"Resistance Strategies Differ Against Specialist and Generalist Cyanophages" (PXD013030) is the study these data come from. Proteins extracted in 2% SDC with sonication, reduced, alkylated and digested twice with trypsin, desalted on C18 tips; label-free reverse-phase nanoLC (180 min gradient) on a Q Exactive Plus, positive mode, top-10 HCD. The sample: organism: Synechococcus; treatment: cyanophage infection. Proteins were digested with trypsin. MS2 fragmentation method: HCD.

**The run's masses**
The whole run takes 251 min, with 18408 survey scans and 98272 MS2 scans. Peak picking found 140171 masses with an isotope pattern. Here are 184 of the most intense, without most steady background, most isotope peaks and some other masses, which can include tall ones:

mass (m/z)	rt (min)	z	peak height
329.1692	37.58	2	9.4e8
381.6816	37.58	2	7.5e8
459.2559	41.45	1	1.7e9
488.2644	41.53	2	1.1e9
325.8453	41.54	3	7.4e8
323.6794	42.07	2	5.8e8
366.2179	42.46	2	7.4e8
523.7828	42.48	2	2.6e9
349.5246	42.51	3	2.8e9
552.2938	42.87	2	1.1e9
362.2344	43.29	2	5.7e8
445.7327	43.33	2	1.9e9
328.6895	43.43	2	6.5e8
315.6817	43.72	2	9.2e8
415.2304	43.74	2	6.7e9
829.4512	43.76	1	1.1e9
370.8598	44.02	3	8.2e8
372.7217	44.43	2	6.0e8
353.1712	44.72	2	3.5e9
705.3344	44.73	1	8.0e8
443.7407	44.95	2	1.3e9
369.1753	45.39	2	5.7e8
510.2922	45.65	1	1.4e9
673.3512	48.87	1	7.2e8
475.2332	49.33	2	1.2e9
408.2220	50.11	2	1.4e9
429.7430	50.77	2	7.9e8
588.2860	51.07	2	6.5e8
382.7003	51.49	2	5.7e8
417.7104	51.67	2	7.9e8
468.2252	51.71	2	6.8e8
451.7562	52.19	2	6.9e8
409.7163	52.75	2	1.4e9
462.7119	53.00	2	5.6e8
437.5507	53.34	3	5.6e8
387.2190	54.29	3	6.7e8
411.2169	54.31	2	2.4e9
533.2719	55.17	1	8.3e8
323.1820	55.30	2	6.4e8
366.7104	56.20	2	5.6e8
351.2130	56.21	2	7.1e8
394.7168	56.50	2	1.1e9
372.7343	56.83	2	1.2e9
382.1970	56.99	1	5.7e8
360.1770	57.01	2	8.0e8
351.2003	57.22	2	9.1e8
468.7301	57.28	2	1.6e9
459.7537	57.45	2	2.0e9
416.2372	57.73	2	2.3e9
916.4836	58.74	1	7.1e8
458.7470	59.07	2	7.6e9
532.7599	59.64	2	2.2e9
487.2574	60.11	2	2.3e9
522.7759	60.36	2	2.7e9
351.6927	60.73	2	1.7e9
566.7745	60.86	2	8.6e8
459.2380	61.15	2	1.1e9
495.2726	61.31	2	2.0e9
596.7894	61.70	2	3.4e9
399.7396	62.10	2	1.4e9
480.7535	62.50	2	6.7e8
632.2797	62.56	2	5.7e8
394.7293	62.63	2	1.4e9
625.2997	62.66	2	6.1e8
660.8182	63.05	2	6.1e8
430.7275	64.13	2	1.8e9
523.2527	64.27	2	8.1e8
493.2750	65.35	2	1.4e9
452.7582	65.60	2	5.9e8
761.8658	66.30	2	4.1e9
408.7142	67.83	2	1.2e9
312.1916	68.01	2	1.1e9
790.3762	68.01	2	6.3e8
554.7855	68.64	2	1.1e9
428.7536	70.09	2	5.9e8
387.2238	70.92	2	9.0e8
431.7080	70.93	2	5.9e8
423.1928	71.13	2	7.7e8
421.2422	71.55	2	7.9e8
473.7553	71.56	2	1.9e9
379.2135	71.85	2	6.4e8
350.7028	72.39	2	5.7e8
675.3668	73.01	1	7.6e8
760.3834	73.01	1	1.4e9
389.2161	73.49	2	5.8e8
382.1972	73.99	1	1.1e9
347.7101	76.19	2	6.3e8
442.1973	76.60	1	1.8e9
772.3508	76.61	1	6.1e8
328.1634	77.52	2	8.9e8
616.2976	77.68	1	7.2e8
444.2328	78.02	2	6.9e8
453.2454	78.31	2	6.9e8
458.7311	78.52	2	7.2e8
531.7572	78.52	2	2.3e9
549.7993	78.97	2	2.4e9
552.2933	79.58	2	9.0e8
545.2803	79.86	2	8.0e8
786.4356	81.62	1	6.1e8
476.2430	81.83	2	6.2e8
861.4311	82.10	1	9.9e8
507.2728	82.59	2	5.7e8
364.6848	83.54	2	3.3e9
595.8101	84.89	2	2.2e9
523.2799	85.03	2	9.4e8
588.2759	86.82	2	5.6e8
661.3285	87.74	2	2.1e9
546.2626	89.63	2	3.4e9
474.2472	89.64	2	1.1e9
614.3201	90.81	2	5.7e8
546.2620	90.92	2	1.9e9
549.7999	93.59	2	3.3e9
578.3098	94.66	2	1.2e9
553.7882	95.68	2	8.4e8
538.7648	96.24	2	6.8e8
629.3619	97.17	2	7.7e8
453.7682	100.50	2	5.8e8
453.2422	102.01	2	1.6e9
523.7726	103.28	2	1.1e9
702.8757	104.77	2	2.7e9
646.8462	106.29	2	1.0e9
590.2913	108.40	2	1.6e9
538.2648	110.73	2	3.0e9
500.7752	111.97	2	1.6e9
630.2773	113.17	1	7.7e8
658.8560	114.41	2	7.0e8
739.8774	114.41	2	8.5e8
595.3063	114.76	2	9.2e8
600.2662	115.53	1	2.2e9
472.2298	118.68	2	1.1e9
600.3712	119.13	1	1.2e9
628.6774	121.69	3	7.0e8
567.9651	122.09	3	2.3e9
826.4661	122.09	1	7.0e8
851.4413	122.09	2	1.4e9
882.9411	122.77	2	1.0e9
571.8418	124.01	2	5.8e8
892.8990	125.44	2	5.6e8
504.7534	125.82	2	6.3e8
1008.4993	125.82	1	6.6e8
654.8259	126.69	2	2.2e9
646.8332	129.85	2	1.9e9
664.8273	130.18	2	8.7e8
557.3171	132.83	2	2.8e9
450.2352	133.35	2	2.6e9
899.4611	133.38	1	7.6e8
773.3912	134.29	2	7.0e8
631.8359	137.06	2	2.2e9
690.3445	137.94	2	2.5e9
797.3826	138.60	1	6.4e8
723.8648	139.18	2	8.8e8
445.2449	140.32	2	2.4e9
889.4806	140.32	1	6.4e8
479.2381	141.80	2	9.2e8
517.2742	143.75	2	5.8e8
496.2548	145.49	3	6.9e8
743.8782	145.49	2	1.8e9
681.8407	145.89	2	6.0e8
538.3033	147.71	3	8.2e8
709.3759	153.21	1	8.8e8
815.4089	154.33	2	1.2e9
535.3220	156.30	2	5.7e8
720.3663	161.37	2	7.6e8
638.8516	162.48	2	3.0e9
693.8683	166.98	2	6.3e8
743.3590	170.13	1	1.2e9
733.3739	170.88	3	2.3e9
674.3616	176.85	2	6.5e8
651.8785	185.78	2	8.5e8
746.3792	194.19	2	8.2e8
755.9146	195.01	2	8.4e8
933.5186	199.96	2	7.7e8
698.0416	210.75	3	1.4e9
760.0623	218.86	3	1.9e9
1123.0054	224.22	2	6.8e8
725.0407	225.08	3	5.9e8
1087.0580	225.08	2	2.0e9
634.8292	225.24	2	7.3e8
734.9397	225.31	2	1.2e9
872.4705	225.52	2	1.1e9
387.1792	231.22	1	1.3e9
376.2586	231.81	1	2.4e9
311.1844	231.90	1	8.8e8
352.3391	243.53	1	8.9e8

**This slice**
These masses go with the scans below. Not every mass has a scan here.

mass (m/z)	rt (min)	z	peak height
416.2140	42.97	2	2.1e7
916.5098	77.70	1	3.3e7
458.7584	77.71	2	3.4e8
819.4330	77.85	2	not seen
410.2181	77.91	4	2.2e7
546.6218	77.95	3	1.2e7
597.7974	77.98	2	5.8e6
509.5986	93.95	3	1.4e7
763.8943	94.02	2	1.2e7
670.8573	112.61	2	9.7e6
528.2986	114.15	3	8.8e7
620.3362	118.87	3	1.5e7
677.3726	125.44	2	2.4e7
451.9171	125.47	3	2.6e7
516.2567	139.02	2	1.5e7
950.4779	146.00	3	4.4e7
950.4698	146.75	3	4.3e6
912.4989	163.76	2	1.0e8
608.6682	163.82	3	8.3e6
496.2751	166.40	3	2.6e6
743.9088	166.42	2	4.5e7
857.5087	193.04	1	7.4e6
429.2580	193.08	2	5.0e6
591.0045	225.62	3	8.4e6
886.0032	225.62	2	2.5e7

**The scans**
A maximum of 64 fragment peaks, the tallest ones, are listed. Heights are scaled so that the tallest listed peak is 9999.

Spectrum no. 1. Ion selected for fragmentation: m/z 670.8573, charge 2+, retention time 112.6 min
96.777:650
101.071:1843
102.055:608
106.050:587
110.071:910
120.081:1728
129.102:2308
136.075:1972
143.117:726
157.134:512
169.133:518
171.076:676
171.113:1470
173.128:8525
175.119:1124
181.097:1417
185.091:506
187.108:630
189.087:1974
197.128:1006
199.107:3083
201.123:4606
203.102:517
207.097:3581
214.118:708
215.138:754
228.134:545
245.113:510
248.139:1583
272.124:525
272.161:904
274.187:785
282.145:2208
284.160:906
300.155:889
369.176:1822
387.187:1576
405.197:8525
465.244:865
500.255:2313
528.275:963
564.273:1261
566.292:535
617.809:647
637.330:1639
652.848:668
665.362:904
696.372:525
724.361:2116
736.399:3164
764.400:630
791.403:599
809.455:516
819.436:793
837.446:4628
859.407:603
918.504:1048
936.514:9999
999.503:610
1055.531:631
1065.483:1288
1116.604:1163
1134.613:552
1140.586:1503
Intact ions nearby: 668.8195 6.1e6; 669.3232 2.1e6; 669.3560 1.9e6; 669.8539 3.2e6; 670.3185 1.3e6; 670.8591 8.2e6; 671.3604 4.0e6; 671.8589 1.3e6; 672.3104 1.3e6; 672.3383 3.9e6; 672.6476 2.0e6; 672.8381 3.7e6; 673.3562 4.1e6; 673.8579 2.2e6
Interpreted peaks: y1 (106.050) | Imm-H (110.071) | internal VA-CO (143.117) | internal VP-CO (169.133) | internal VA (171.113) | a2 (173.128) | internal PT-H2O (181.097) | internal TT-H2O (185.091) | y2-H2O (189.087) | internal VP (197.128) | internal PT (199.107) | b2 (201.123) | internal TT (203.102) | y2 (207.097) | b3 (272.161) | internal PTT-H2O (282.145) | internal PTT (300.155) | y4-H2O (387.187) | y4 (405.197) | internal VDHI (465.244) | a7 (696.372) | b7 (724.361) | y7-H2O (736.399) | a8 (809.455) | b8-H2O (819.436) | b8 (837.446) | b9-H2O (918.504) | b9 (936.514) | b11-H2O (1116.604) | b11 (1134.613) | y11 (1140.586)
Candidate: TVATVDHIVPTTS (0.99)

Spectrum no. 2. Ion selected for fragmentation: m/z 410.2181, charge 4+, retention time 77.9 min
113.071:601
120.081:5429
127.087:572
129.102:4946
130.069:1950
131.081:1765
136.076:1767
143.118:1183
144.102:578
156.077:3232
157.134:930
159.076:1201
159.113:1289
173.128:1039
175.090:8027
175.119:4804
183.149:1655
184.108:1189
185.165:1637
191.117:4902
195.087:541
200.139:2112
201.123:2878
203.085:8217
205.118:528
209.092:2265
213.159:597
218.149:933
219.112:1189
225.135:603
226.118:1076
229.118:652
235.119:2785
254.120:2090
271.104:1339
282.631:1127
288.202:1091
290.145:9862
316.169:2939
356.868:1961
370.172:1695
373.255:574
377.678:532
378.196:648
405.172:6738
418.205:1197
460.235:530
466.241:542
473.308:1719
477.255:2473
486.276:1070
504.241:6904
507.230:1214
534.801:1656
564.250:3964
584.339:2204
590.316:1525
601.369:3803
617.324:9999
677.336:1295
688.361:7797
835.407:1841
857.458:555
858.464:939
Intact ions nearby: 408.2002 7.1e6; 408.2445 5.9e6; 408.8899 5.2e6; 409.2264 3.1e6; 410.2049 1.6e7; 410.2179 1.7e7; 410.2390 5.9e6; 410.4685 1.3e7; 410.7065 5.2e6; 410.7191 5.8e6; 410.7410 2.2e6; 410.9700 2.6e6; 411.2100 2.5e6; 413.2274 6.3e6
Interpreted peaks: b2-H2O++ (113.071) | y1 (156.077) | b2-H2O (225.135) | b2-NH3 (226.118) | y4++ (254.120) | y2 (271.104) | y5++ (282.631) | y3 (370.172) | y8++ (418.205) | b4-NH3 (460.235) | b4 (477.255) | y4 (507.230) | y5 (564.250) | y6 (677.336) | y8 (835.407)
Candidate: NKPHVNIGTIGHVDH (0.99)

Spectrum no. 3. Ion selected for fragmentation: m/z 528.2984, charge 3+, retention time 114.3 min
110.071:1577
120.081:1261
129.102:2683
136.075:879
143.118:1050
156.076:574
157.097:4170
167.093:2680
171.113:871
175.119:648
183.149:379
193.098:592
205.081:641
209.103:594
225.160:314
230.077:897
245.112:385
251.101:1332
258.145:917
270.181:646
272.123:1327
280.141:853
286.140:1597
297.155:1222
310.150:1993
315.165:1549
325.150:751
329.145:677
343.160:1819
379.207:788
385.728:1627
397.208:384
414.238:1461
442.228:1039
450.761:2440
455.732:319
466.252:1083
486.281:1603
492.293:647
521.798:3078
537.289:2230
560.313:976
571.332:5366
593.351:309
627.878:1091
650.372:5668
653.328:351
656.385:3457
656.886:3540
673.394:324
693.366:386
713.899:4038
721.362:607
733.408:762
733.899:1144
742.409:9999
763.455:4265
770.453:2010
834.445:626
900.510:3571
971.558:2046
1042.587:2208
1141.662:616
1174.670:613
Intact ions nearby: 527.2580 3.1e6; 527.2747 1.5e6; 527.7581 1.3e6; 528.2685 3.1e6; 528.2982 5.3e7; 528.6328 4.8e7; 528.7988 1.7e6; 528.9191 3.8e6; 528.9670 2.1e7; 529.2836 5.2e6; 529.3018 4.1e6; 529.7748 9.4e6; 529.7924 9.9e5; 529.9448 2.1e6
Interpreted peaks: Imm-H (110.071) | a2 (129.102) | internal GL-CO (143.118) | b2 (157.097) | internal GL (171.113) | y1 (175.119) | internal AH (209.103) | internal GDG (230.077) | internal GLV (270.181) | b3 (272.123) | internal AAH (280.141) | internal DGL (286.140) | b4 (329.145) | internal GDGL (343.160) | internal VAAH (379.207) | b5 (442.228) | y8++ (450.761) | y4 (466.252) | y9++ (486.281) | y10++ (521.798) | y5 (537.289) | y11++ (571.332) | y12++ (627.878) | y6 (650.372) | y13++ (656.385) | y13++ isotope (656.886) | y14++ (713.899) | y15-H2O++ (733.408) | y15-NH3++ (733.899) | y15++ (742.409) | y7 (763.455) | y8 (900.510) | y9 (971.558) | y10 (1042.587) | y11 (1141.662)
Candidate: VGDGLVAAHIIAGPHR (0.75)

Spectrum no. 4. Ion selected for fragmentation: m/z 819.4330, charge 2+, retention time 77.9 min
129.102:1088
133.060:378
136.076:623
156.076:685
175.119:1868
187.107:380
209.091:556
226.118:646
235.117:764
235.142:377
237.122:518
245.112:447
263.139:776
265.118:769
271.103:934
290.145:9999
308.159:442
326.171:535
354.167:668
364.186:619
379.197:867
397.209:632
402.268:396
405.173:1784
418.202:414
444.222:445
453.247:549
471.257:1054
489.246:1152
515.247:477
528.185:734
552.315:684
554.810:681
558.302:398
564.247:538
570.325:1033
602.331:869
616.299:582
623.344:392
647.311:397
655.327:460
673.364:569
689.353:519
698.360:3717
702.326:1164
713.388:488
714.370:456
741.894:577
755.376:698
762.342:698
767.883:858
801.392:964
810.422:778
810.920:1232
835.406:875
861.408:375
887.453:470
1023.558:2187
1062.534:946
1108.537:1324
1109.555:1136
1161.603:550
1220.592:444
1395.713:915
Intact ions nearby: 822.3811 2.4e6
Same neutral mass as scan 2, at another charge and at about the same time. Recurring here: that scan's y1, y2, y5, y8 and y8++.
Interpreted peaks: y1 (156.076) | b2-NH3 (226.118) | y2 (271.103) | y8++ (418.202) | y5 (564.247) | y13-H2O++ (689.353) | y13++ (698.360) | b14++ (741.894) | parent-H2O++ (810.422) | parent-NH3++ (810.920) | y8 (835.406) | y10 (1062.534) | y11 (1161.603) | y13 (1395.713)
Candidate: NKPHVNIGTIGHVDH (0.90)

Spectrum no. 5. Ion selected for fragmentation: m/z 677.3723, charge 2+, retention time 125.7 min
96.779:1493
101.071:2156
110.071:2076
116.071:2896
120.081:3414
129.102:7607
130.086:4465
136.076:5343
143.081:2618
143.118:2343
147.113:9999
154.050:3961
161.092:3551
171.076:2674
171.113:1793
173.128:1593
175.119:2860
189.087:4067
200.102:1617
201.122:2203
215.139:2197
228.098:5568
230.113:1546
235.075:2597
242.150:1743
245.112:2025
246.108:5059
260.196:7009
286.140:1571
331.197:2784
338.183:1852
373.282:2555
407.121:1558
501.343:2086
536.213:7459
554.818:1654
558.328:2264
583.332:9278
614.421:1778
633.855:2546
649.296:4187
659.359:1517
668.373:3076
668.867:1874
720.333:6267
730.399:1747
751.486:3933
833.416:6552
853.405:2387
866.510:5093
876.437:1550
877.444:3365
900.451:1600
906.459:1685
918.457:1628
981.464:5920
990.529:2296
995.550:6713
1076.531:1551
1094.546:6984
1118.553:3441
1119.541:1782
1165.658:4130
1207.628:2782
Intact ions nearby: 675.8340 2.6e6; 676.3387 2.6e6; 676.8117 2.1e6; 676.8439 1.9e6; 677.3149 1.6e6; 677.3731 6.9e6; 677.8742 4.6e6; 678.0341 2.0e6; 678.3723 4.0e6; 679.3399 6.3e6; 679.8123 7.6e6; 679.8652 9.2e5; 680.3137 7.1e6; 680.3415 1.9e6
Interpreted peaks: Imm-Q (101.071) | Imm-H (110.071) | y1-H2O (129.102) | y1-NH3 (130.086) | internal GL-CO (143.118) | y1 (147.113) | a2 (161.092) | b2-H2O (171.076) | internal GL (171.113) | b2 (189.087) | b3-H2O (228.098) | internal LQ (242.150) | b3 (246.108) | y2 (260.196) | y3 (373.282) | y4 (501.343) | y9++ (554.818) | y10++ (583.332) | y5 (614.421) | y11++ (633.855) | parent-H2O++ (668.373) | y6 (751.486) | b8 (853.405) | y7 (866.510) | b9 (981.464) | y8 (995.550) | b10-H2O (1076.531) | b10 (1094.546) | y10 (1165.658) | b11 (1207.628)
Candidate: STGLEDHLQIIK (0.99)

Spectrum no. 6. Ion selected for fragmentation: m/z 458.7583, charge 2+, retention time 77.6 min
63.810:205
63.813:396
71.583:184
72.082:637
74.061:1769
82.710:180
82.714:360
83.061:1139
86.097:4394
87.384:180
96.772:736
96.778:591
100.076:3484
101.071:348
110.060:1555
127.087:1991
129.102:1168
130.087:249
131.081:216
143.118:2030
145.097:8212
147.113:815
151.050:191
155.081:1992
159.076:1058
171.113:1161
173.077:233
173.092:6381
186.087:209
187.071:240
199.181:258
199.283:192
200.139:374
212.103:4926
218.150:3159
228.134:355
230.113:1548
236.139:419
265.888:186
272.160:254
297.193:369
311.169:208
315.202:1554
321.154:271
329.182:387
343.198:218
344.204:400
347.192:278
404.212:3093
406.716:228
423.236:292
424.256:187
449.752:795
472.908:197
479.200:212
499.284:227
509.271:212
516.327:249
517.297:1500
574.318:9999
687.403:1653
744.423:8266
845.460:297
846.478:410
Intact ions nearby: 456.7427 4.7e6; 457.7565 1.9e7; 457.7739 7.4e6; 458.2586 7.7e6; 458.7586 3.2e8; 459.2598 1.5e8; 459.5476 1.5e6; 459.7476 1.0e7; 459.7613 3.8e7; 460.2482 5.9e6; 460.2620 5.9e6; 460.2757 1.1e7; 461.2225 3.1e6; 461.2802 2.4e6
Interpreted peaks: Imm-T (74.061) | Imm-L/I (86.097) | y1-H2O (129.102) | y1-NH3 (130.087) | internal TG-CO (131.081) | internal GL-CO (143.118) | a2 (145.097) | y1 (147.113) | b2-H2O (155.081) | internal TG (159.076) | internal GL (171.113) | b2 (173.092) | internal AD (187.071) | y2-H2O (200.139) | b3-H2O (212.103) | y2 (218.150) | internal GLG (228.134) | b3 (230.113) | internal TGL (272.160) | a4 (315.202) | internal TGLG (329.182) | b4 (343.198) | y7++ (344.204) | y4 (404.212) | y9++ (423.236) | parent-H2O++ (449.752) | y5-H2O (499.284) | y5 (517.297) | y6 (574.318) | y7 (687.403) | y8 (744.423)
Candidate: ATGLGLADAK (0.99)

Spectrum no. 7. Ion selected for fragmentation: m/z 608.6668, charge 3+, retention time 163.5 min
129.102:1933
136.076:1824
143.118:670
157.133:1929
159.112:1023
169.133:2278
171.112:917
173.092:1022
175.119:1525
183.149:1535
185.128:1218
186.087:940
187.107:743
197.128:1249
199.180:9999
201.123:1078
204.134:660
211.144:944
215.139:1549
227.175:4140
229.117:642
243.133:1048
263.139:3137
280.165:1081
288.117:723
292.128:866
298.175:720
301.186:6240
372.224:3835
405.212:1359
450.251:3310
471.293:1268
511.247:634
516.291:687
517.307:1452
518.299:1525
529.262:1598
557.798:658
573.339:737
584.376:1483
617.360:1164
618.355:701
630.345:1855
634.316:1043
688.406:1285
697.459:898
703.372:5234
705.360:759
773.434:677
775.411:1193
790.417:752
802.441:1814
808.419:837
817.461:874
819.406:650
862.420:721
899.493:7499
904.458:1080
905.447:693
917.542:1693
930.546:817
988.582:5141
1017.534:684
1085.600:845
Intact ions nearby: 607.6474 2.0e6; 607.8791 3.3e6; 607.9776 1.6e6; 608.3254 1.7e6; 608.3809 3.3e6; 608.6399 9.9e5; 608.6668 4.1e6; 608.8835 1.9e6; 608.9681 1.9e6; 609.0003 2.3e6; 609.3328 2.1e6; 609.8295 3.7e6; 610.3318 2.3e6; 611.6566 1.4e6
Interpreted peaks: a2 (157.133) | y1 (175.119) | b2 (185.128) | internal PIS-H2O (280.165) | internal ADT (288.117) | internal PIS (298.175) | y9++ (450.251) | b6-H2O (511.247) | y5 (517.307) | b6 (529.262) | y7 (703.372) | y8 (802.441) | b9-H2O (808.419) | y9 (899.493) | y11 (1085.600)
Candidate: IADTGAPISVPVGEATLGR (0.90)

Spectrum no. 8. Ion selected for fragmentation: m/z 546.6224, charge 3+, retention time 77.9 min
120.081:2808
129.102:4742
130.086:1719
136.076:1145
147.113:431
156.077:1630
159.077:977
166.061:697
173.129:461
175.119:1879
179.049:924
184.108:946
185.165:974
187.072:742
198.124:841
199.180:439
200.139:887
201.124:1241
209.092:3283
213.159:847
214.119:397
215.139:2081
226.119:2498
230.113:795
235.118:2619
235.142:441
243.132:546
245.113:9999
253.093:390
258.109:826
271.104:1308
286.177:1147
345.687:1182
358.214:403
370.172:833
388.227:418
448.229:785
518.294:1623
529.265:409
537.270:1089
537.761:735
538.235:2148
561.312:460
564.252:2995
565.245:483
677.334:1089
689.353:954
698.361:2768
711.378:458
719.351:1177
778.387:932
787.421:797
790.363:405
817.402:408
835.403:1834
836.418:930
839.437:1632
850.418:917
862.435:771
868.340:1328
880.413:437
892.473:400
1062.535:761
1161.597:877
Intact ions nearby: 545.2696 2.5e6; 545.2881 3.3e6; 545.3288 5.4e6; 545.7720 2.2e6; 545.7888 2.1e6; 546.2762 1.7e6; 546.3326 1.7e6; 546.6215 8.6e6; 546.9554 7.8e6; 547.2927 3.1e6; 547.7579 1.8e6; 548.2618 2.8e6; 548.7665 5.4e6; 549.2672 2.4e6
Same neutral mass as scan 2, at another charge and at about the same time. Shared peaks include that scan's y1, y2, y3, y5, y6 and y8.
Interpreted peaks: y1 (156.077) | b2-NH3 (226.119) | y4-H2O++ (245.113) | y2-H2O (253.093) | y2 (271.104) | b6++ (345.687) | y3 (370.172) | internal PHVN (448.229) | internal PHVNI (561.312) | y5 (564.252) | y6 (677.334) | y13-H2O++ (689.353) | y13++ (698.361) | y7 (778.387) | y8-H2O (817.402) | y8 (835.403) | y10 (1062.535) | y11 (1161.597)
Candidate: NKPHVNIGTIGHVDH (0.99)

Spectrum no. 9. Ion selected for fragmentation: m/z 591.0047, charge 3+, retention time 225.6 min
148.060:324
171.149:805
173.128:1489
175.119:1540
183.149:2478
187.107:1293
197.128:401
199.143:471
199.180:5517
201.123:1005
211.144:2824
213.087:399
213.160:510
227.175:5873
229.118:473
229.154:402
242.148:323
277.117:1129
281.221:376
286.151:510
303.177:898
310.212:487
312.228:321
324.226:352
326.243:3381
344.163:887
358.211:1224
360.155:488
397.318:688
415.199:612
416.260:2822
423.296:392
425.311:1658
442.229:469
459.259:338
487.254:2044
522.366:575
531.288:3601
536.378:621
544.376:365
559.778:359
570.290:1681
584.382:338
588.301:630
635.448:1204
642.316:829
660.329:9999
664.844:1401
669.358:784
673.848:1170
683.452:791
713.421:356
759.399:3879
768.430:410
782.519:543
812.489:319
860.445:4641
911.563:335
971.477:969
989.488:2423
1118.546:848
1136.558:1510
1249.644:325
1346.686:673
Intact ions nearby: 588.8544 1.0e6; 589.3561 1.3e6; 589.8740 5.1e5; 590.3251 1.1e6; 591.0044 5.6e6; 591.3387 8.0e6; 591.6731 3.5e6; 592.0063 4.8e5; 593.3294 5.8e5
Interpreted peaks: internal VV-CO (171.149) | internal TV-CO (173.128) | y1 (175.119) | internal PL-CO (183.149) | internal VP (197.128) | internal VV (199.143) | a2 (199.180) | internal TV (201.123) | internal PL (211.144) | internal LV (213.160) | b2 (227.175) | internal VE (229.118) | internal LQ (242.148) | internal FE (277.117) | y2-NH3 (286.151) | y2 (303.177) | internal VPL (310.212) | internal LVV (312.228) | b3 (326.243) | internal PLF (358.211) | a4 (397.318) | y3 (416.260) | b4 (425.311) | internal PLFE (487.254) | b5 (522.366) | y4 (531.288) | y9-H2O++ (559.778) | internal PLFET (588.301) | b6 (635.448) | y5-H2O (642.316) | y5 (660.329) | y11-H2O++ (664.844) | y11++ (673.848) | y6 (759.399) | b7 (782.519) | y7 (860.445) | b8 (911.563) | y8-H2O (971.477) | y8 (989.488) | y9-H2O (1118.546) | y9 (1136.558) | y10 (1249.644) | y11 (1346.686)
Candidate: LLVVPLFETVEDLQR (0.99)

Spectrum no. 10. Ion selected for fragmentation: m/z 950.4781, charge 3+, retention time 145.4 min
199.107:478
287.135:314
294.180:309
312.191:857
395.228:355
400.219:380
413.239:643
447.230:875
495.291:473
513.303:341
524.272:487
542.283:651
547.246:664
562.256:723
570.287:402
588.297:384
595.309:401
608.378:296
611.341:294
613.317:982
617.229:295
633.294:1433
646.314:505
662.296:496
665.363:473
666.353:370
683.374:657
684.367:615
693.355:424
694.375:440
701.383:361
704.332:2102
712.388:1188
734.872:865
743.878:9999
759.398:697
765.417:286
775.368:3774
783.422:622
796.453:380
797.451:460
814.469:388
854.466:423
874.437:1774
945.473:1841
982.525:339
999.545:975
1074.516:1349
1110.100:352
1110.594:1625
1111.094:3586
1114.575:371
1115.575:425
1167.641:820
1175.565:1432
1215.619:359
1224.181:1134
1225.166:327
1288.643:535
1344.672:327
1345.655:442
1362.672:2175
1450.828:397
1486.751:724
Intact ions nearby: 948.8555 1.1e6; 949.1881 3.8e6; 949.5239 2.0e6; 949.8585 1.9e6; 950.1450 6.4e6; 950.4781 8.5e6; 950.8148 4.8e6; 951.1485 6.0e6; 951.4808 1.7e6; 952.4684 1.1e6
Interpreted peaks: b2 (199.107) | internal AASG (287.135) | b3-H2O (294.180) | b3 (312.191) | b4-H2O (395.228) | b4 (413.239) | b5-H2O (524.272) | b5 (542.283) | b6-H2O (595.309) | internal PLTEAV (611.341) | b6 (613.317) | b7-H2O (694.375) | b7 (712.388) | b15++ (734.872) | y14-H2O++ (759.398) | b8-H2O (765.417) | b8 (783.422) | b9 (854.466) | y13-NH3 (1362.672)
Candidate: TPLTEAVAAADSQGRFLSNTEVQAASGR isolated at M+2 (0.60); or TPLTEAVAAADSQGRFLSN[+0.9840]TEVQAASGR isolated at M+1 (0.20); or TPLTEAVAAADSQGRFLSNTEVQ[+0.9840]AASGR isolated at M+1 (0.05)
Deamidation and a 13C precursor both add about 1 Da.

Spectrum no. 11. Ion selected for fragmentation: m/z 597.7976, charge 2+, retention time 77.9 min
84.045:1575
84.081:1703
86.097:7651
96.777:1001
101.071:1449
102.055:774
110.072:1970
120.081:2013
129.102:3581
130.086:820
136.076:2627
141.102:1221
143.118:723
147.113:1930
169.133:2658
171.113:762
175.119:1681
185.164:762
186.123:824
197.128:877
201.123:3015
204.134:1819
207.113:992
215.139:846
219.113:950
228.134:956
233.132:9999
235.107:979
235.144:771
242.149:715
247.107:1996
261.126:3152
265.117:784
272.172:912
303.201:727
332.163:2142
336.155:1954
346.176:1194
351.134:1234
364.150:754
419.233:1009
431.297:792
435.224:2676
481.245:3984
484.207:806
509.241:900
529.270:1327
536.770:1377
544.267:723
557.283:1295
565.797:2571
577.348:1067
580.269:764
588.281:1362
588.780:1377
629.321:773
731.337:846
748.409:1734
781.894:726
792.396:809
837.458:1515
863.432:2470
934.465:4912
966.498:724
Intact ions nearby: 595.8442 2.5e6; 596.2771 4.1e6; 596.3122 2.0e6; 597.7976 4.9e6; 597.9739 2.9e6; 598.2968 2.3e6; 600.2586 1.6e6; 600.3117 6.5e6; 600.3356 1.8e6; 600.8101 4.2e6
Interpreted peaks: Imm-K-NH3 (84.081) | Imm-L/I (86.097) | y1-H2O (129.102) | y1-NH3 (130.086) | y1 (147.113) | y2-H2O (186.123) | b2-CH4SO (197.128) | y2 (204.134) | a2 (233.132) | b2 (261.126) | y3 (303.201) | b3 (332.163) | y4 (431.297) | parent-CH4SO++ (565.797) | y7 (748.409) | y8 (863.432) | y9 (934.465)
Candidate: M[+15.9949]IADAMDKVGK (0.99)

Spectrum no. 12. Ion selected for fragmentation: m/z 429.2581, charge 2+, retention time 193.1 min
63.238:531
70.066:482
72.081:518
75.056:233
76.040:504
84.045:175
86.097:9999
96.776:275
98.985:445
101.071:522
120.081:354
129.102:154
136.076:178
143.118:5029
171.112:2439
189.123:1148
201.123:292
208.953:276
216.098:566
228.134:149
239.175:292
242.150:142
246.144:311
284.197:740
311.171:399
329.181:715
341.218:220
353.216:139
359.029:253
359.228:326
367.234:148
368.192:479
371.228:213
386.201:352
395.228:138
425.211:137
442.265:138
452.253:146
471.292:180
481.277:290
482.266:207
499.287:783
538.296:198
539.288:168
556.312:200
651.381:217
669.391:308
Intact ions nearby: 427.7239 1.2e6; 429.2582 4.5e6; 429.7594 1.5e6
Interpreted peaks: y1 (76.040) | Imm-Q-NH3 (84.045) | Imm-L/I (86.097) | Imm-Q (101.071) | a2 (143.118) | b2 (171.112) | y2 (189.123) | internal LS (201.123) | internal SQ (216.098) | y3-H2O (228.134) | internal QI (242.150) | y3 (246.144) | b3 (284.197) | internal LSQ-H2O (311.171) | internal LSQ (329.181) | y4-H2O (341.218) | b4-H2O (353.216) | y4 (359.228) | b4 (371.228) | internal SQIG (386.201) | internal ILSQ (442.265) | a5 (471.292) | b5-H2O (481.277) | b5 (499.287) | y6-H2O (556.312) | b7-H2O (651.381) | b7 (669.391)
Candidate: GILSQIGLG (0.99)

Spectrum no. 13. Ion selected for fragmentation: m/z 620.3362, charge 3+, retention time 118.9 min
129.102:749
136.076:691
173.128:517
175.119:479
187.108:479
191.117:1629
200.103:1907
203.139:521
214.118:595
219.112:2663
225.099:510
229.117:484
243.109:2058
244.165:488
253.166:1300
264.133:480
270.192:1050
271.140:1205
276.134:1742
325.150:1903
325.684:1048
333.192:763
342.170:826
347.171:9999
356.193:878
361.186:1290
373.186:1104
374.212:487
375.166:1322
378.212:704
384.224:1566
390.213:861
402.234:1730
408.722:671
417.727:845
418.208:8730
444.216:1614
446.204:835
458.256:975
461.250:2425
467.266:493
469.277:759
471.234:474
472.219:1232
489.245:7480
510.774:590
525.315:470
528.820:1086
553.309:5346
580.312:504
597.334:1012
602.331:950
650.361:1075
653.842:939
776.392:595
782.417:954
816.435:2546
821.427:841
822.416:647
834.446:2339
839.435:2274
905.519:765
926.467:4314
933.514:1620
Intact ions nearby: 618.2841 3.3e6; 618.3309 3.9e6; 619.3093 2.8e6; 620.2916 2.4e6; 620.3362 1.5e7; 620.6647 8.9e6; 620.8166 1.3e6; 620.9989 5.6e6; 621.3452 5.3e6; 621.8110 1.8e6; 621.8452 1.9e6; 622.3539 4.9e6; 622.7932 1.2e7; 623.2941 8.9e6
Interpreted peaks: b3-H2O++ (175.119) | y2-H2O (225.099) | y2 (243.109) | b2-NH3 (253.166) | b2 (270.192) | b6++ (325.684) | y3 (356.193) | b7++ (374.212) | b8-H2O++ (408.722) | b8++ (417.727) | b9-H2O++ (458.256) | y4 (469.277) | b10++ (510.774) | a5 (525.315) | b5 (553.309) | y5-NH3 (580.312) | y5 (597.334) | b6 (650.361) | y13++ (653.842) | y7 (782.417) | b8-H2O (816.435) | y8-H2O (821.427) | y8-NH3 (822.416) | b8 (834.446) | y8 (839.435) | a9 (905.519) | y9 (926.467) | b9 (933.514)
Candidate: LRPGEPPSVSGGQQLLHS (0.90)

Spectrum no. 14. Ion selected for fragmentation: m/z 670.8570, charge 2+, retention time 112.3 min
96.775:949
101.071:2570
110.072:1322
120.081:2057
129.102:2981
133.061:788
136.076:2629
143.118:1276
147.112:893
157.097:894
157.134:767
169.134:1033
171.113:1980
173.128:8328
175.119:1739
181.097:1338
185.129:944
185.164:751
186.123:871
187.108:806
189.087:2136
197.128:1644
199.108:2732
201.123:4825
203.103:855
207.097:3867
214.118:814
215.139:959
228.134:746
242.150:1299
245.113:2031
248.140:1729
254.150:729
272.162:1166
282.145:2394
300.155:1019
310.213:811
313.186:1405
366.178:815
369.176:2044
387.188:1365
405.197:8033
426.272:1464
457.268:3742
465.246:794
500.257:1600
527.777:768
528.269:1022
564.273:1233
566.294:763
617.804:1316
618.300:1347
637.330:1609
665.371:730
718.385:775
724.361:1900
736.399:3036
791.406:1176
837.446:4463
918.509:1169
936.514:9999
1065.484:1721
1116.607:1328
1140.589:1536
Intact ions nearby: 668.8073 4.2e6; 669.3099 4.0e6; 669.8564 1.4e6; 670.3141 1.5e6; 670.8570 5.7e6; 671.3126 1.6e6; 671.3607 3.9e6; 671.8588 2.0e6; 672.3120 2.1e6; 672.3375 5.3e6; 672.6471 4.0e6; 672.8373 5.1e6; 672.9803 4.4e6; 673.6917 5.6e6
The same precursor as scan 1 and at about the same time. The peaks in common include scan 1's b2, b3, b7, b8, b9, y2, y4 and y11.
Interpreted peaks: Imm-H (110.072) | internal VA-CO (143.118) | internal VP-CO (169.134) | internal VA (171.113) | a2 (173.128) | internal PT-H2O (181.097) | y2-H2O (189.087) | internal VP (197.128) | internal PT (199.108) | b2 (201.123) | internal TT (203.103) | y2 (207.097) | b3-H2O (254.150) | b3 (272.162) | internal PTT-H2O (282.145) | internal PTT (300.155) | internal IVP (310.213) | internal DHI (366.178) | y4-H2O (387.188) | y4 (405.197) | internal VDHI (465.246) | b7 (724.361) | y7-H2O (736.399) | b8 (837.446) | b9-H2O (918.509) | b9 (936.514) | b11-H2O (1116.607) | y11 (1140.589)
Candidate: TVATVDHIVPTTS (0.99)

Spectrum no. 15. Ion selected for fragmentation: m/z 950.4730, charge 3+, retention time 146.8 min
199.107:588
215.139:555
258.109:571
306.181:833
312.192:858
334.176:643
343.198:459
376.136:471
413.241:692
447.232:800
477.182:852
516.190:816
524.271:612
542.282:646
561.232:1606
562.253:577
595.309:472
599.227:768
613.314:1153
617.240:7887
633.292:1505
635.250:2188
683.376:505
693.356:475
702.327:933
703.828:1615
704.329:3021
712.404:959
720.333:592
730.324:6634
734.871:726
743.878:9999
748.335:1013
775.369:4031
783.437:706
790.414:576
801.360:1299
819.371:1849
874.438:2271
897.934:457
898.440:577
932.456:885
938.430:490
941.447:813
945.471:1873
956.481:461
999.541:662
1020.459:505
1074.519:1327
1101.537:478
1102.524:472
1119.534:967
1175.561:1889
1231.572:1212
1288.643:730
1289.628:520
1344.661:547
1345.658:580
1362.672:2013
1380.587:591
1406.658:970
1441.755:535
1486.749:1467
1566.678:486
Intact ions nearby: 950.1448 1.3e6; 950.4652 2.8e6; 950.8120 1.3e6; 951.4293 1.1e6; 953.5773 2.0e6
Interpreted peaks: b2 (199.107) | b3 (312.192) | b4 (413.241) | b5-H2O (524.271) | b5 (542.282) | b6-H2O (595.309) | b6 (613.314) | b8 (783.437) | y11-H2O (1101.537) | y11-NH3 (1102.524) | y11 (1119.534) | y13-NH3 (1362.672)
Candidate: TPLTEAVAAADSQ[+0.9840]GRFLSNTEVQAASGR isolated at M+1 (0.45); or TPLTEAVAAADSQGRFLSNTEVQAASGR isolated at M+2 (0.25); or TPLTEAVAAADSQGRFLSN[+0.9840]TEVQAASGR isolated at M+1 (0.10)
Deamidation and a 13C precursor both add about 1 Da.

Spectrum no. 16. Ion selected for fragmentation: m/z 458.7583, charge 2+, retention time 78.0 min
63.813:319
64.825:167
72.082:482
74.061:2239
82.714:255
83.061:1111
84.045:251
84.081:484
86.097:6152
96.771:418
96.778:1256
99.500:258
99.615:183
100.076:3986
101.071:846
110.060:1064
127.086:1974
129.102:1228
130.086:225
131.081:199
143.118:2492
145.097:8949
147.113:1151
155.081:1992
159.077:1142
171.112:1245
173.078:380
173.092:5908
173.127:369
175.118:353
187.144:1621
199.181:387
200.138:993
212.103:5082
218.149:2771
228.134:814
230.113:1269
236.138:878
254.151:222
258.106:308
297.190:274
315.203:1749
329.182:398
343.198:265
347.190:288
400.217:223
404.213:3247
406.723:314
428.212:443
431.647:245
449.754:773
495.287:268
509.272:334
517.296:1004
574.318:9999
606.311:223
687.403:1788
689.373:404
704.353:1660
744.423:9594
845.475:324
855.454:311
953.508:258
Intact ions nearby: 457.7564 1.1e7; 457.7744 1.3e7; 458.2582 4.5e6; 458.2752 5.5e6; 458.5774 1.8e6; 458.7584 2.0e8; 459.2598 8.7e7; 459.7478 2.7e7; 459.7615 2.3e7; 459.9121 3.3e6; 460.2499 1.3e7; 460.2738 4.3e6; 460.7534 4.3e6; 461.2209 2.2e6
Same precursor as scan 6 and at about the same time. Recurring here: that scan's b4, y1, y2, y4, y5, y6, y7 and y8.
Interpreted peaks: Imm-T (74.061) | Imm-K-NH3 (84.081) | Imm-L/I (86.097) | y1-H2O (129.102) | y1-NH3 (130.086) | internal TG-CO (131.081) | internal GL-CO (143.118) | a2 (145.097) | y1 (147.113) | b2-H2O (155.081) | internal TG (159.077) | internal GL (171.112) | b2 (173.092) | y2-H2O (200.138) | b3-H2O (212.103) | y2 (218.149) | internal GLG (228.134) | b3 (230.113) | internal ADA (258.106) | a4 (315.203) | internal TGLG (329.182) | b4 (343.198) | b5 (400.217) | y4 (404.213) | parent-H2O++ (449.754) | b6-H2O (495.287) | y5 (517.296) | y6 (574.318) | y7 (687.403) | y8 (744.423) | y9 (845.475)
Candidate: ATGLGLADAK (0.99)

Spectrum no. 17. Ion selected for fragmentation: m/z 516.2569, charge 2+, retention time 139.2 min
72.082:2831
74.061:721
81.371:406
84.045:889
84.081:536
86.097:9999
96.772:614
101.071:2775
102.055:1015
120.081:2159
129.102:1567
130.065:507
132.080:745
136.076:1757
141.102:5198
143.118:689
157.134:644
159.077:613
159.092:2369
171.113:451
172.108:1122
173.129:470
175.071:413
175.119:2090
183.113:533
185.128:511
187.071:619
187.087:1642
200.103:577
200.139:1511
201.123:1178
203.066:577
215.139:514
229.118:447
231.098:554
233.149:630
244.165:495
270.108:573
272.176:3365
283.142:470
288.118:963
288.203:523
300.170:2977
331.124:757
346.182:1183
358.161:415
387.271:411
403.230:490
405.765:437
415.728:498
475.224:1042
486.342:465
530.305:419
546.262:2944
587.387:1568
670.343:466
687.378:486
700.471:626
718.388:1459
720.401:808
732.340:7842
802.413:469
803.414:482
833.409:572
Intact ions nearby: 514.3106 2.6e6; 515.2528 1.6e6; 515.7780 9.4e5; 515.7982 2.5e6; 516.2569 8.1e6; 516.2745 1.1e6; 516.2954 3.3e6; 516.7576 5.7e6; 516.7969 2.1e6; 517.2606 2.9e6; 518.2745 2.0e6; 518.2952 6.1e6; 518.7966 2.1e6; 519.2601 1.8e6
Interpreted peaks: Imm-E-H2O (84.045) | Imm-L/I (86.097) | Imm-E (102.055) | internal EG-CO (159.077) | Imm-W (159.092) | y1 (175.119) | internal EG (187.071) | a2 (272.176) | b2 (300.170) | y3 (346.182) | y6-NH3++ (358.161) | y4 (475.224) | y5 (546.262) | y6 (732.340)
Candidate: LWWAEGNR (0.98)

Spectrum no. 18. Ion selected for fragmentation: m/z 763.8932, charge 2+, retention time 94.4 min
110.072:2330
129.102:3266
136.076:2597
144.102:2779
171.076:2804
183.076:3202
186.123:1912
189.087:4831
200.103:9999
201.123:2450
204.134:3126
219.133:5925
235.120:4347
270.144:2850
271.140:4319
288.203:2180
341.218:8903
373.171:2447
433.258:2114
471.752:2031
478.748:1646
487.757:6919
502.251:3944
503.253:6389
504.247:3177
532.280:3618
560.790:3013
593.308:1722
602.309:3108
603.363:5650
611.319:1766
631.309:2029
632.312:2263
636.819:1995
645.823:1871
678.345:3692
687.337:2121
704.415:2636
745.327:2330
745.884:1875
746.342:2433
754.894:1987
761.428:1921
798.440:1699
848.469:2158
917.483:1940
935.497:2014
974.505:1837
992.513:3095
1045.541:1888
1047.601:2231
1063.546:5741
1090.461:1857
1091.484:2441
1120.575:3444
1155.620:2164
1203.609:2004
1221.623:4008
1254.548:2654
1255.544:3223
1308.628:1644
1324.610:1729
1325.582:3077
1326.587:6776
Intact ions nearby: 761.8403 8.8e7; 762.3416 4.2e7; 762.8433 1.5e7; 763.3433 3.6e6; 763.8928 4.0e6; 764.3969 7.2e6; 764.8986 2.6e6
Interpreted peaks: Imm-H (110.072) | y2-H2O (201.123) | y2 (219.133) | b2 (235.120) | b4 (433.258) | b11-H2O++ (487.757) | b12++ (532.280) | b13++ (560.790) | b14-H2O++ (602.309) | b6 (603.363) | b14++ (611.319) | b15-H2O++ (645.823) | b7 (704.415) | parent-H2O++ (754.894) | b8 (761.428) | b9 (848.469) | b10-H2O (917.483) | b10 (935.497) | b11-H2O (974.505) | b11 (992.513) | b12-H2O (1045.541) | b12 (1063.546) | b13 (1120.575) | b14-H2O (1203.609) | b14 (1221.623)
Candidate: HPVVAVTGSSGAGTSTV (0.99)

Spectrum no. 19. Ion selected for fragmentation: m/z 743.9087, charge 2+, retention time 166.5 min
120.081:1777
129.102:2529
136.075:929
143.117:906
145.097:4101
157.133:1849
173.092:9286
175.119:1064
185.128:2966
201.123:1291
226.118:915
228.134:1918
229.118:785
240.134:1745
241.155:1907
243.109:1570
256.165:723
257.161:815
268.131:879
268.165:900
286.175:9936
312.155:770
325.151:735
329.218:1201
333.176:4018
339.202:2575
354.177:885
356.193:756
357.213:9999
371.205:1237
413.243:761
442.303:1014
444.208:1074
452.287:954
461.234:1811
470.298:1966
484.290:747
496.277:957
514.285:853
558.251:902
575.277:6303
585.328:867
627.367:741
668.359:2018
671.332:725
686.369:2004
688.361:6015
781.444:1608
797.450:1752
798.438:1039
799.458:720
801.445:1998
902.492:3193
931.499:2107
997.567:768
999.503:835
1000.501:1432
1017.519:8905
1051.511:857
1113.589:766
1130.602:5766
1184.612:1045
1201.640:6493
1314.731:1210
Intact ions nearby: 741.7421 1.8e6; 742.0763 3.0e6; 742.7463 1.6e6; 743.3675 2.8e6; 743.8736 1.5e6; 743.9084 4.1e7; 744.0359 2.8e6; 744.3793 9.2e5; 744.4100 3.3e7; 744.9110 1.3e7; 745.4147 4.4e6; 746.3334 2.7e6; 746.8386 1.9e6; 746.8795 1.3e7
Interpreted peaks: a2 (145.097) | internal AI-CO (157.133) | b2 (173.092) | internal AI (185.128) | internal ID-CO (201.123) | internal LN (228.134) | internal ID (229.118) | internal NQ (243.109) | internal AIA (256.165) | internal QK (257.161) | b3-H2O (268.165) | b3 (286.175) | a4 (329.218) | y3 (333.176) | b4-H2O (339.202) | internal LNQ (356.193) | b4 (357.213) | internal NQK (371.205) | a5 (442.303) | y4-NH3 (444.208) | b5-H2O (452.287) | y4 (461.234) | b5 (470.298) | internal LNQK (484.290) | y5-NH3 (558.251) | y5 (575.277) | b6 (585.328) | b7-H2O (668.359) | y6-NH3 (671.332) | b7 (686.369) | y6 (688.361) | b8-H2O (781.444) | b8 (799.458) | y7 (801.445) | y8 (902.492) | y9-H2O (999.503) | y9-NH3 (1000.501) | y9 (1017.519) | y10 (1130.602) | y11-NH3 (1184.612) | y11 (1201.640) | y12 (1314.731)
Candidate: TAIAIDTILNQKGE (0.99)

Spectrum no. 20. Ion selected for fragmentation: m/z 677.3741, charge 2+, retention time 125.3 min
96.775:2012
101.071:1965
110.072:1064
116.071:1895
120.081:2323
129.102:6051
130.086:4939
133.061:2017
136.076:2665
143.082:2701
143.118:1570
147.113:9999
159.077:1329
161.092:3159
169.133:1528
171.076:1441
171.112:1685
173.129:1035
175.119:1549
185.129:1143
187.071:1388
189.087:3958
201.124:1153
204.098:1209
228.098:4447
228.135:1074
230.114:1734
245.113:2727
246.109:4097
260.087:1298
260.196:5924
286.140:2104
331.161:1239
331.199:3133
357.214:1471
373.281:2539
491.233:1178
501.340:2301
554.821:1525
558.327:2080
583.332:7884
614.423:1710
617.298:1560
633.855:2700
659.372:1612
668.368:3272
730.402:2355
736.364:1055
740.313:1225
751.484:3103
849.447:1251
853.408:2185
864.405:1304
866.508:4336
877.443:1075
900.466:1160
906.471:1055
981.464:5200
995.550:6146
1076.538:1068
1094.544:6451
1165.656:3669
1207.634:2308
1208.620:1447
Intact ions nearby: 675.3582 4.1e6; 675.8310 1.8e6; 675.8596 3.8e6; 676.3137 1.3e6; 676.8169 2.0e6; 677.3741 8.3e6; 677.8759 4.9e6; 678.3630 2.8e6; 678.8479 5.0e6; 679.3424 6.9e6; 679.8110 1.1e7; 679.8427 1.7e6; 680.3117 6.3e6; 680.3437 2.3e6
The same precursor as scan 5 and at about the same time. Shared peaks include scan 5's y5, y6, y7, y8, y9++, y10, y10++ and y11++.
Interpreted peaks: Imm-Q (101.071) | Imm-H (110.072) | y1-H2O (129.102) | y1-NH3 (130.086) | internal GL-CO (143.118) | y1 (147.113) | internal TG (159.077) | a2 (161.092) | b2-H2O (171.076) | internal GL (171.112) | b2 (189.087) | b3-H2O (228.098) | b3 (246.109) | y2 (260.196) | y3 (373.281) | b9++ (491.233) | y4 (501.340) | y9++ (554.821) | y10++ (583.332) | y5 (614.423) | y11++ (633.855) | parent-H2O++ (668.368) | b7 (740.313) | y6 (751.484) | b8 (853.408) | y7 (866.508) | b9 (981.464) | y8 (995.550) | b10-H2O (1076.538) | b10 (1094.544) | y10 (1165.656) | b11 (1207.634)
Candidate: STGLEDHLQIIK (0.99)

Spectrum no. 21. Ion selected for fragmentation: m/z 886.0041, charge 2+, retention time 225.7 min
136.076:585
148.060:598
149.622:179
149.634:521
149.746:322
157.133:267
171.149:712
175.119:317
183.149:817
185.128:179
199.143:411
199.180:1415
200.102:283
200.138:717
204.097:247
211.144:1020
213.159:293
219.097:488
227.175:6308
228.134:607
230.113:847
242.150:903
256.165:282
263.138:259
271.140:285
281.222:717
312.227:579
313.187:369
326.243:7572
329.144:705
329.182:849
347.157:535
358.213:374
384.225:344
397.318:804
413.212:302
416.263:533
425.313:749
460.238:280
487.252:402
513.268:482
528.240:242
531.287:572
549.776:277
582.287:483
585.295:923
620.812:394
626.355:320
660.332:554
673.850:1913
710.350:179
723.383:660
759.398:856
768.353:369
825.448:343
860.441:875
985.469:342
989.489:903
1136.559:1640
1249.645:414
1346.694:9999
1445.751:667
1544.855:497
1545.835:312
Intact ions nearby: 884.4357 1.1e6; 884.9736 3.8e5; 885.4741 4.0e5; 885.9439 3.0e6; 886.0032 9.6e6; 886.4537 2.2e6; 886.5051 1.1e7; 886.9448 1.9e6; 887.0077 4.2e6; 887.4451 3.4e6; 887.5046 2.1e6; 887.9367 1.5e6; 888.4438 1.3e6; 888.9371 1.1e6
Same neutral mass as scan 9, in a different charge state and at about the same time. Recurring here: scan 9's y5, y6, y7, y8, y9, y10, y11 and y11++.
Interpreted peaks: internal VV-CO (171.149) | y1 (175.119) | internal PL-CO (183.149) | internal VV (199.143) | a2 (199.180) | internal PL (211.144) | internal LV (213.159) | b2 (227.175) | internal LQ (242.150) | internal LVV (312.227) | b3 (326.243) | internal PLF (358.213) | a4 (397.318) | y3 (416.263) | b4 (425.313) | internal PLFE (487.252) | y4 (531.287) | y5 (660.332) | y11++ (673.850) | y12++ (723.383) | y6 (759.398) | y7 (860.441) | y8 (989.489) | y9 (1136.559) | y10 (1249.645) | y11 (1346.694) | y12 (1445.751)
Candidate: LLVVPLFETVEDLQR (0.99)

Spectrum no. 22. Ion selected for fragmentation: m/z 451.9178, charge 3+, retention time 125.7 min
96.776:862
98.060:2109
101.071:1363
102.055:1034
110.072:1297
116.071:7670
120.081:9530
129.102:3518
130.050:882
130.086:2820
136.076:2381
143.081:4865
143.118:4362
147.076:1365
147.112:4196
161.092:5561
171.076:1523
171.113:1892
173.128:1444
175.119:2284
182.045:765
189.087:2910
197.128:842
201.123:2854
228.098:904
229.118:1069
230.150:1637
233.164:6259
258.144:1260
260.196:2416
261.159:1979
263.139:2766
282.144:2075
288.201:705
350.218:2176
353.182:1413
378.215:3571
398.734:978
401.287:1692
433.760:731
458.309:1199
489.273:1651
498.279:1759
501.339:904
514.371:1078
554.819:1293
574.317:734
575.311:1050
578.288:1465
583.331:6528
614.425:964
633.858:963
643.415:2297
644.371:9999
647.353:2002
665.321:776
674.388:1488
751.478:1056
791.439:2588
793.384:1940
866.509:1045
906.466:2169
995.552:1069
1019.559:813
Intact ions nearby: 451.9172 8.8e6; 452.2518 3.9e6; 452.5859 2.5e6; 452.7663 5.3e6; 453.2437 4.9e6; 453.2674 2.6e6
Same neutral mass as scan 5, at another charge and at about the same time. Recurring here: scan 5's y4, y5, y6, y7, y8, y9++, y10++ and y11++.
Interpreted peaks: Imm-Q (101.071) | Imm-E (102.055) | Imm-H (110.072) | y1-H2O (129.102) | y1-NH3 (130.086) | y1 (147.112) | a2 (161.092) | b2-H2O (171.076) | b2 (189.087) | b3-H2O (228.098) | y2 (260.196) | y7++ (433.760) | y8-H2O++ (489.273) | y8++ (498.279) | y4 (501.339) | y9++ (554.819) | y10++ (583.331) | y5 (614.425) | y11++ (633.858) | y6 (751.478) | y7 (866.509) | y8 (995.552)
Candidate: STGLEDHLQIIK (0.99)

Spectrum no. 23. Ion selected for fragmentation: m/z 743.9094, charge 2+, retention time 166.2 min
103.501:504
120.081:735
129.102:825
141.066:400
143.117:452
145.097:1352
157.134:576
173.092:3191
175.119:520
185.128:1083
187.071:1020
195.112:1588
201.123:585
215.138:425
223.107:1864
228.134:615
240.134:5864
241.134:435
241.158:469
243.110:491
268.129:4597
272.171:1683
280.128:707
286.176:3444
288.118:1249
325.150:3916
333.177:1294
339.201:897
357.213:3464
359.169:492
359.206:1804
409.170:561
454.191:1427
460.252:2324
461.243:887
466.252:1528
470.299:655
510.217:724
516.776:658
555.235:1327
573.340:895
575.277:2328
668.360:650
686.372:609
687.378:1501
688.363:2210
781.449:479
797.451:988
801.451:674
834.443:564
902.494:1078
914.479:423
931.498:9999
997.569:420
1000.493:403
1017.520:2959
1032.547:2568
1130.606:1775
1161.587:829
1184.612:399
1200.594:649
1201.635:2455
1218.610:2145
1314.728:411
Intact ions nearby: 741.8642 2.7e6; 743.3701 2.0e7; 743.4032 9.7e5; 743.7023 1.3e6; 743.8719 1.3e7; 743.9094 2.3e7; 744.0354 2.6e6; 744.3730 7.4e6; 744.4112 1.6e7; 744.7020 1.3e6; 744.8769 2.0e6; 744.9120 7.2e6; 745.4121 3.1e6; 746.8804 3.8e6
Same precursor as scan 19 and at about the same time. Recurring here: scan 19's y5, y6, y7, y8, y9, y10, y11 and y12.
Interpreted peaks: a2 (145.097) | b2 (173.092) | y2-H2O (187.071) | b3 (286.176) | y3 (333.177) | b4-H2O (339.201) | b4 (357.213) | b5 (470.299) | y5 (575.277) | b7-H2O (668.360) | b7 (686.372) | y6 (688.363) | b8-H2O (781.449) | y7 (801.451) | y8 (902.494) | y9-NH3 (1000.493) | y9 (1017.520) | y10 (1130.606) | y11-NH3 (1184.612) | y11 (1201.635) | y12 (1314.728)
Candidate: TAIAIDTILNQKGE (0.99)

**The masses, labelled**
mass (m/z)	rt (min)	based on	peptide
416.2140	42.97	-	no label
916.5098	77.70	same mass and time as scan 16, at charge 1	ATGLGLADAK
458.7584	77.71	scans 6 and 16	ATGLGLADAK
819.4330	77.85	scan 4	NKPHVNIGTIGHVDH
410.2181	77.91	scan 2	NKPHVNIGTIGHVDH
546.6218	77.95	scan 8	NKPHVNIGTIGHVDH
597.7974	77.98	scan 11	M[+15.9949]IADAMDKVGK
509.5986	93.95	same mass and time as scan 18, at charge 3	HPVVAVTGSSGAGTSTV
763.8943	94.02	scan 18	HPVVAVTGSSGAGTSTV
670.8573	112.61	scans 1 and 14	TVATVDHIVPTTS
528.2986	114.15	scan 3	VGDGLVAAHIIAGPHR (uncertain)
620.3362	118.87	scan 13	LRPGEPPSVSGGQQLLHS
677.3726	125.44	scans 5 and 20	STGLEDHLQIIK
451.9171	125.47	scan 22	STGLEDHLQIIK
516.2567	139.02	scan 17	LWWAEGNR
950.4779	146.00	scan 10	TPLTEAVAAADSQGRFLSNTEVQAASGR isolated at M+2 (uncertain)
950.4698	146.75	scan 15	TPLTEAVAAADSQ[+0.9840]GRFLSNTEVQAASGR isolated at M+1 (only a guess)
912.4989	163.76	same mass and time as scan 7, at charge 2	IADTGAPISVPVGEATLGR
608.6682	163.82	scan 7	IADTGAPISVPVGEATLGR
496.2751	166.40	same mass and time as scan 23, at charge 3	TAIAIDTILNQKGE
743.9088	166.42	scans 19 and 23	TAIAIDTILNQKGE
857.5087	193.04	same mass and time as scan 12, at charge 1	GILSQIGLG
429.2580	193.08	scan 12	GILSQIGLG
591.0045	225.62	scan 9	LLVVPLFETVEDLQR
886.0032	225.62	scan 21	LLVVPLFETVEDLQR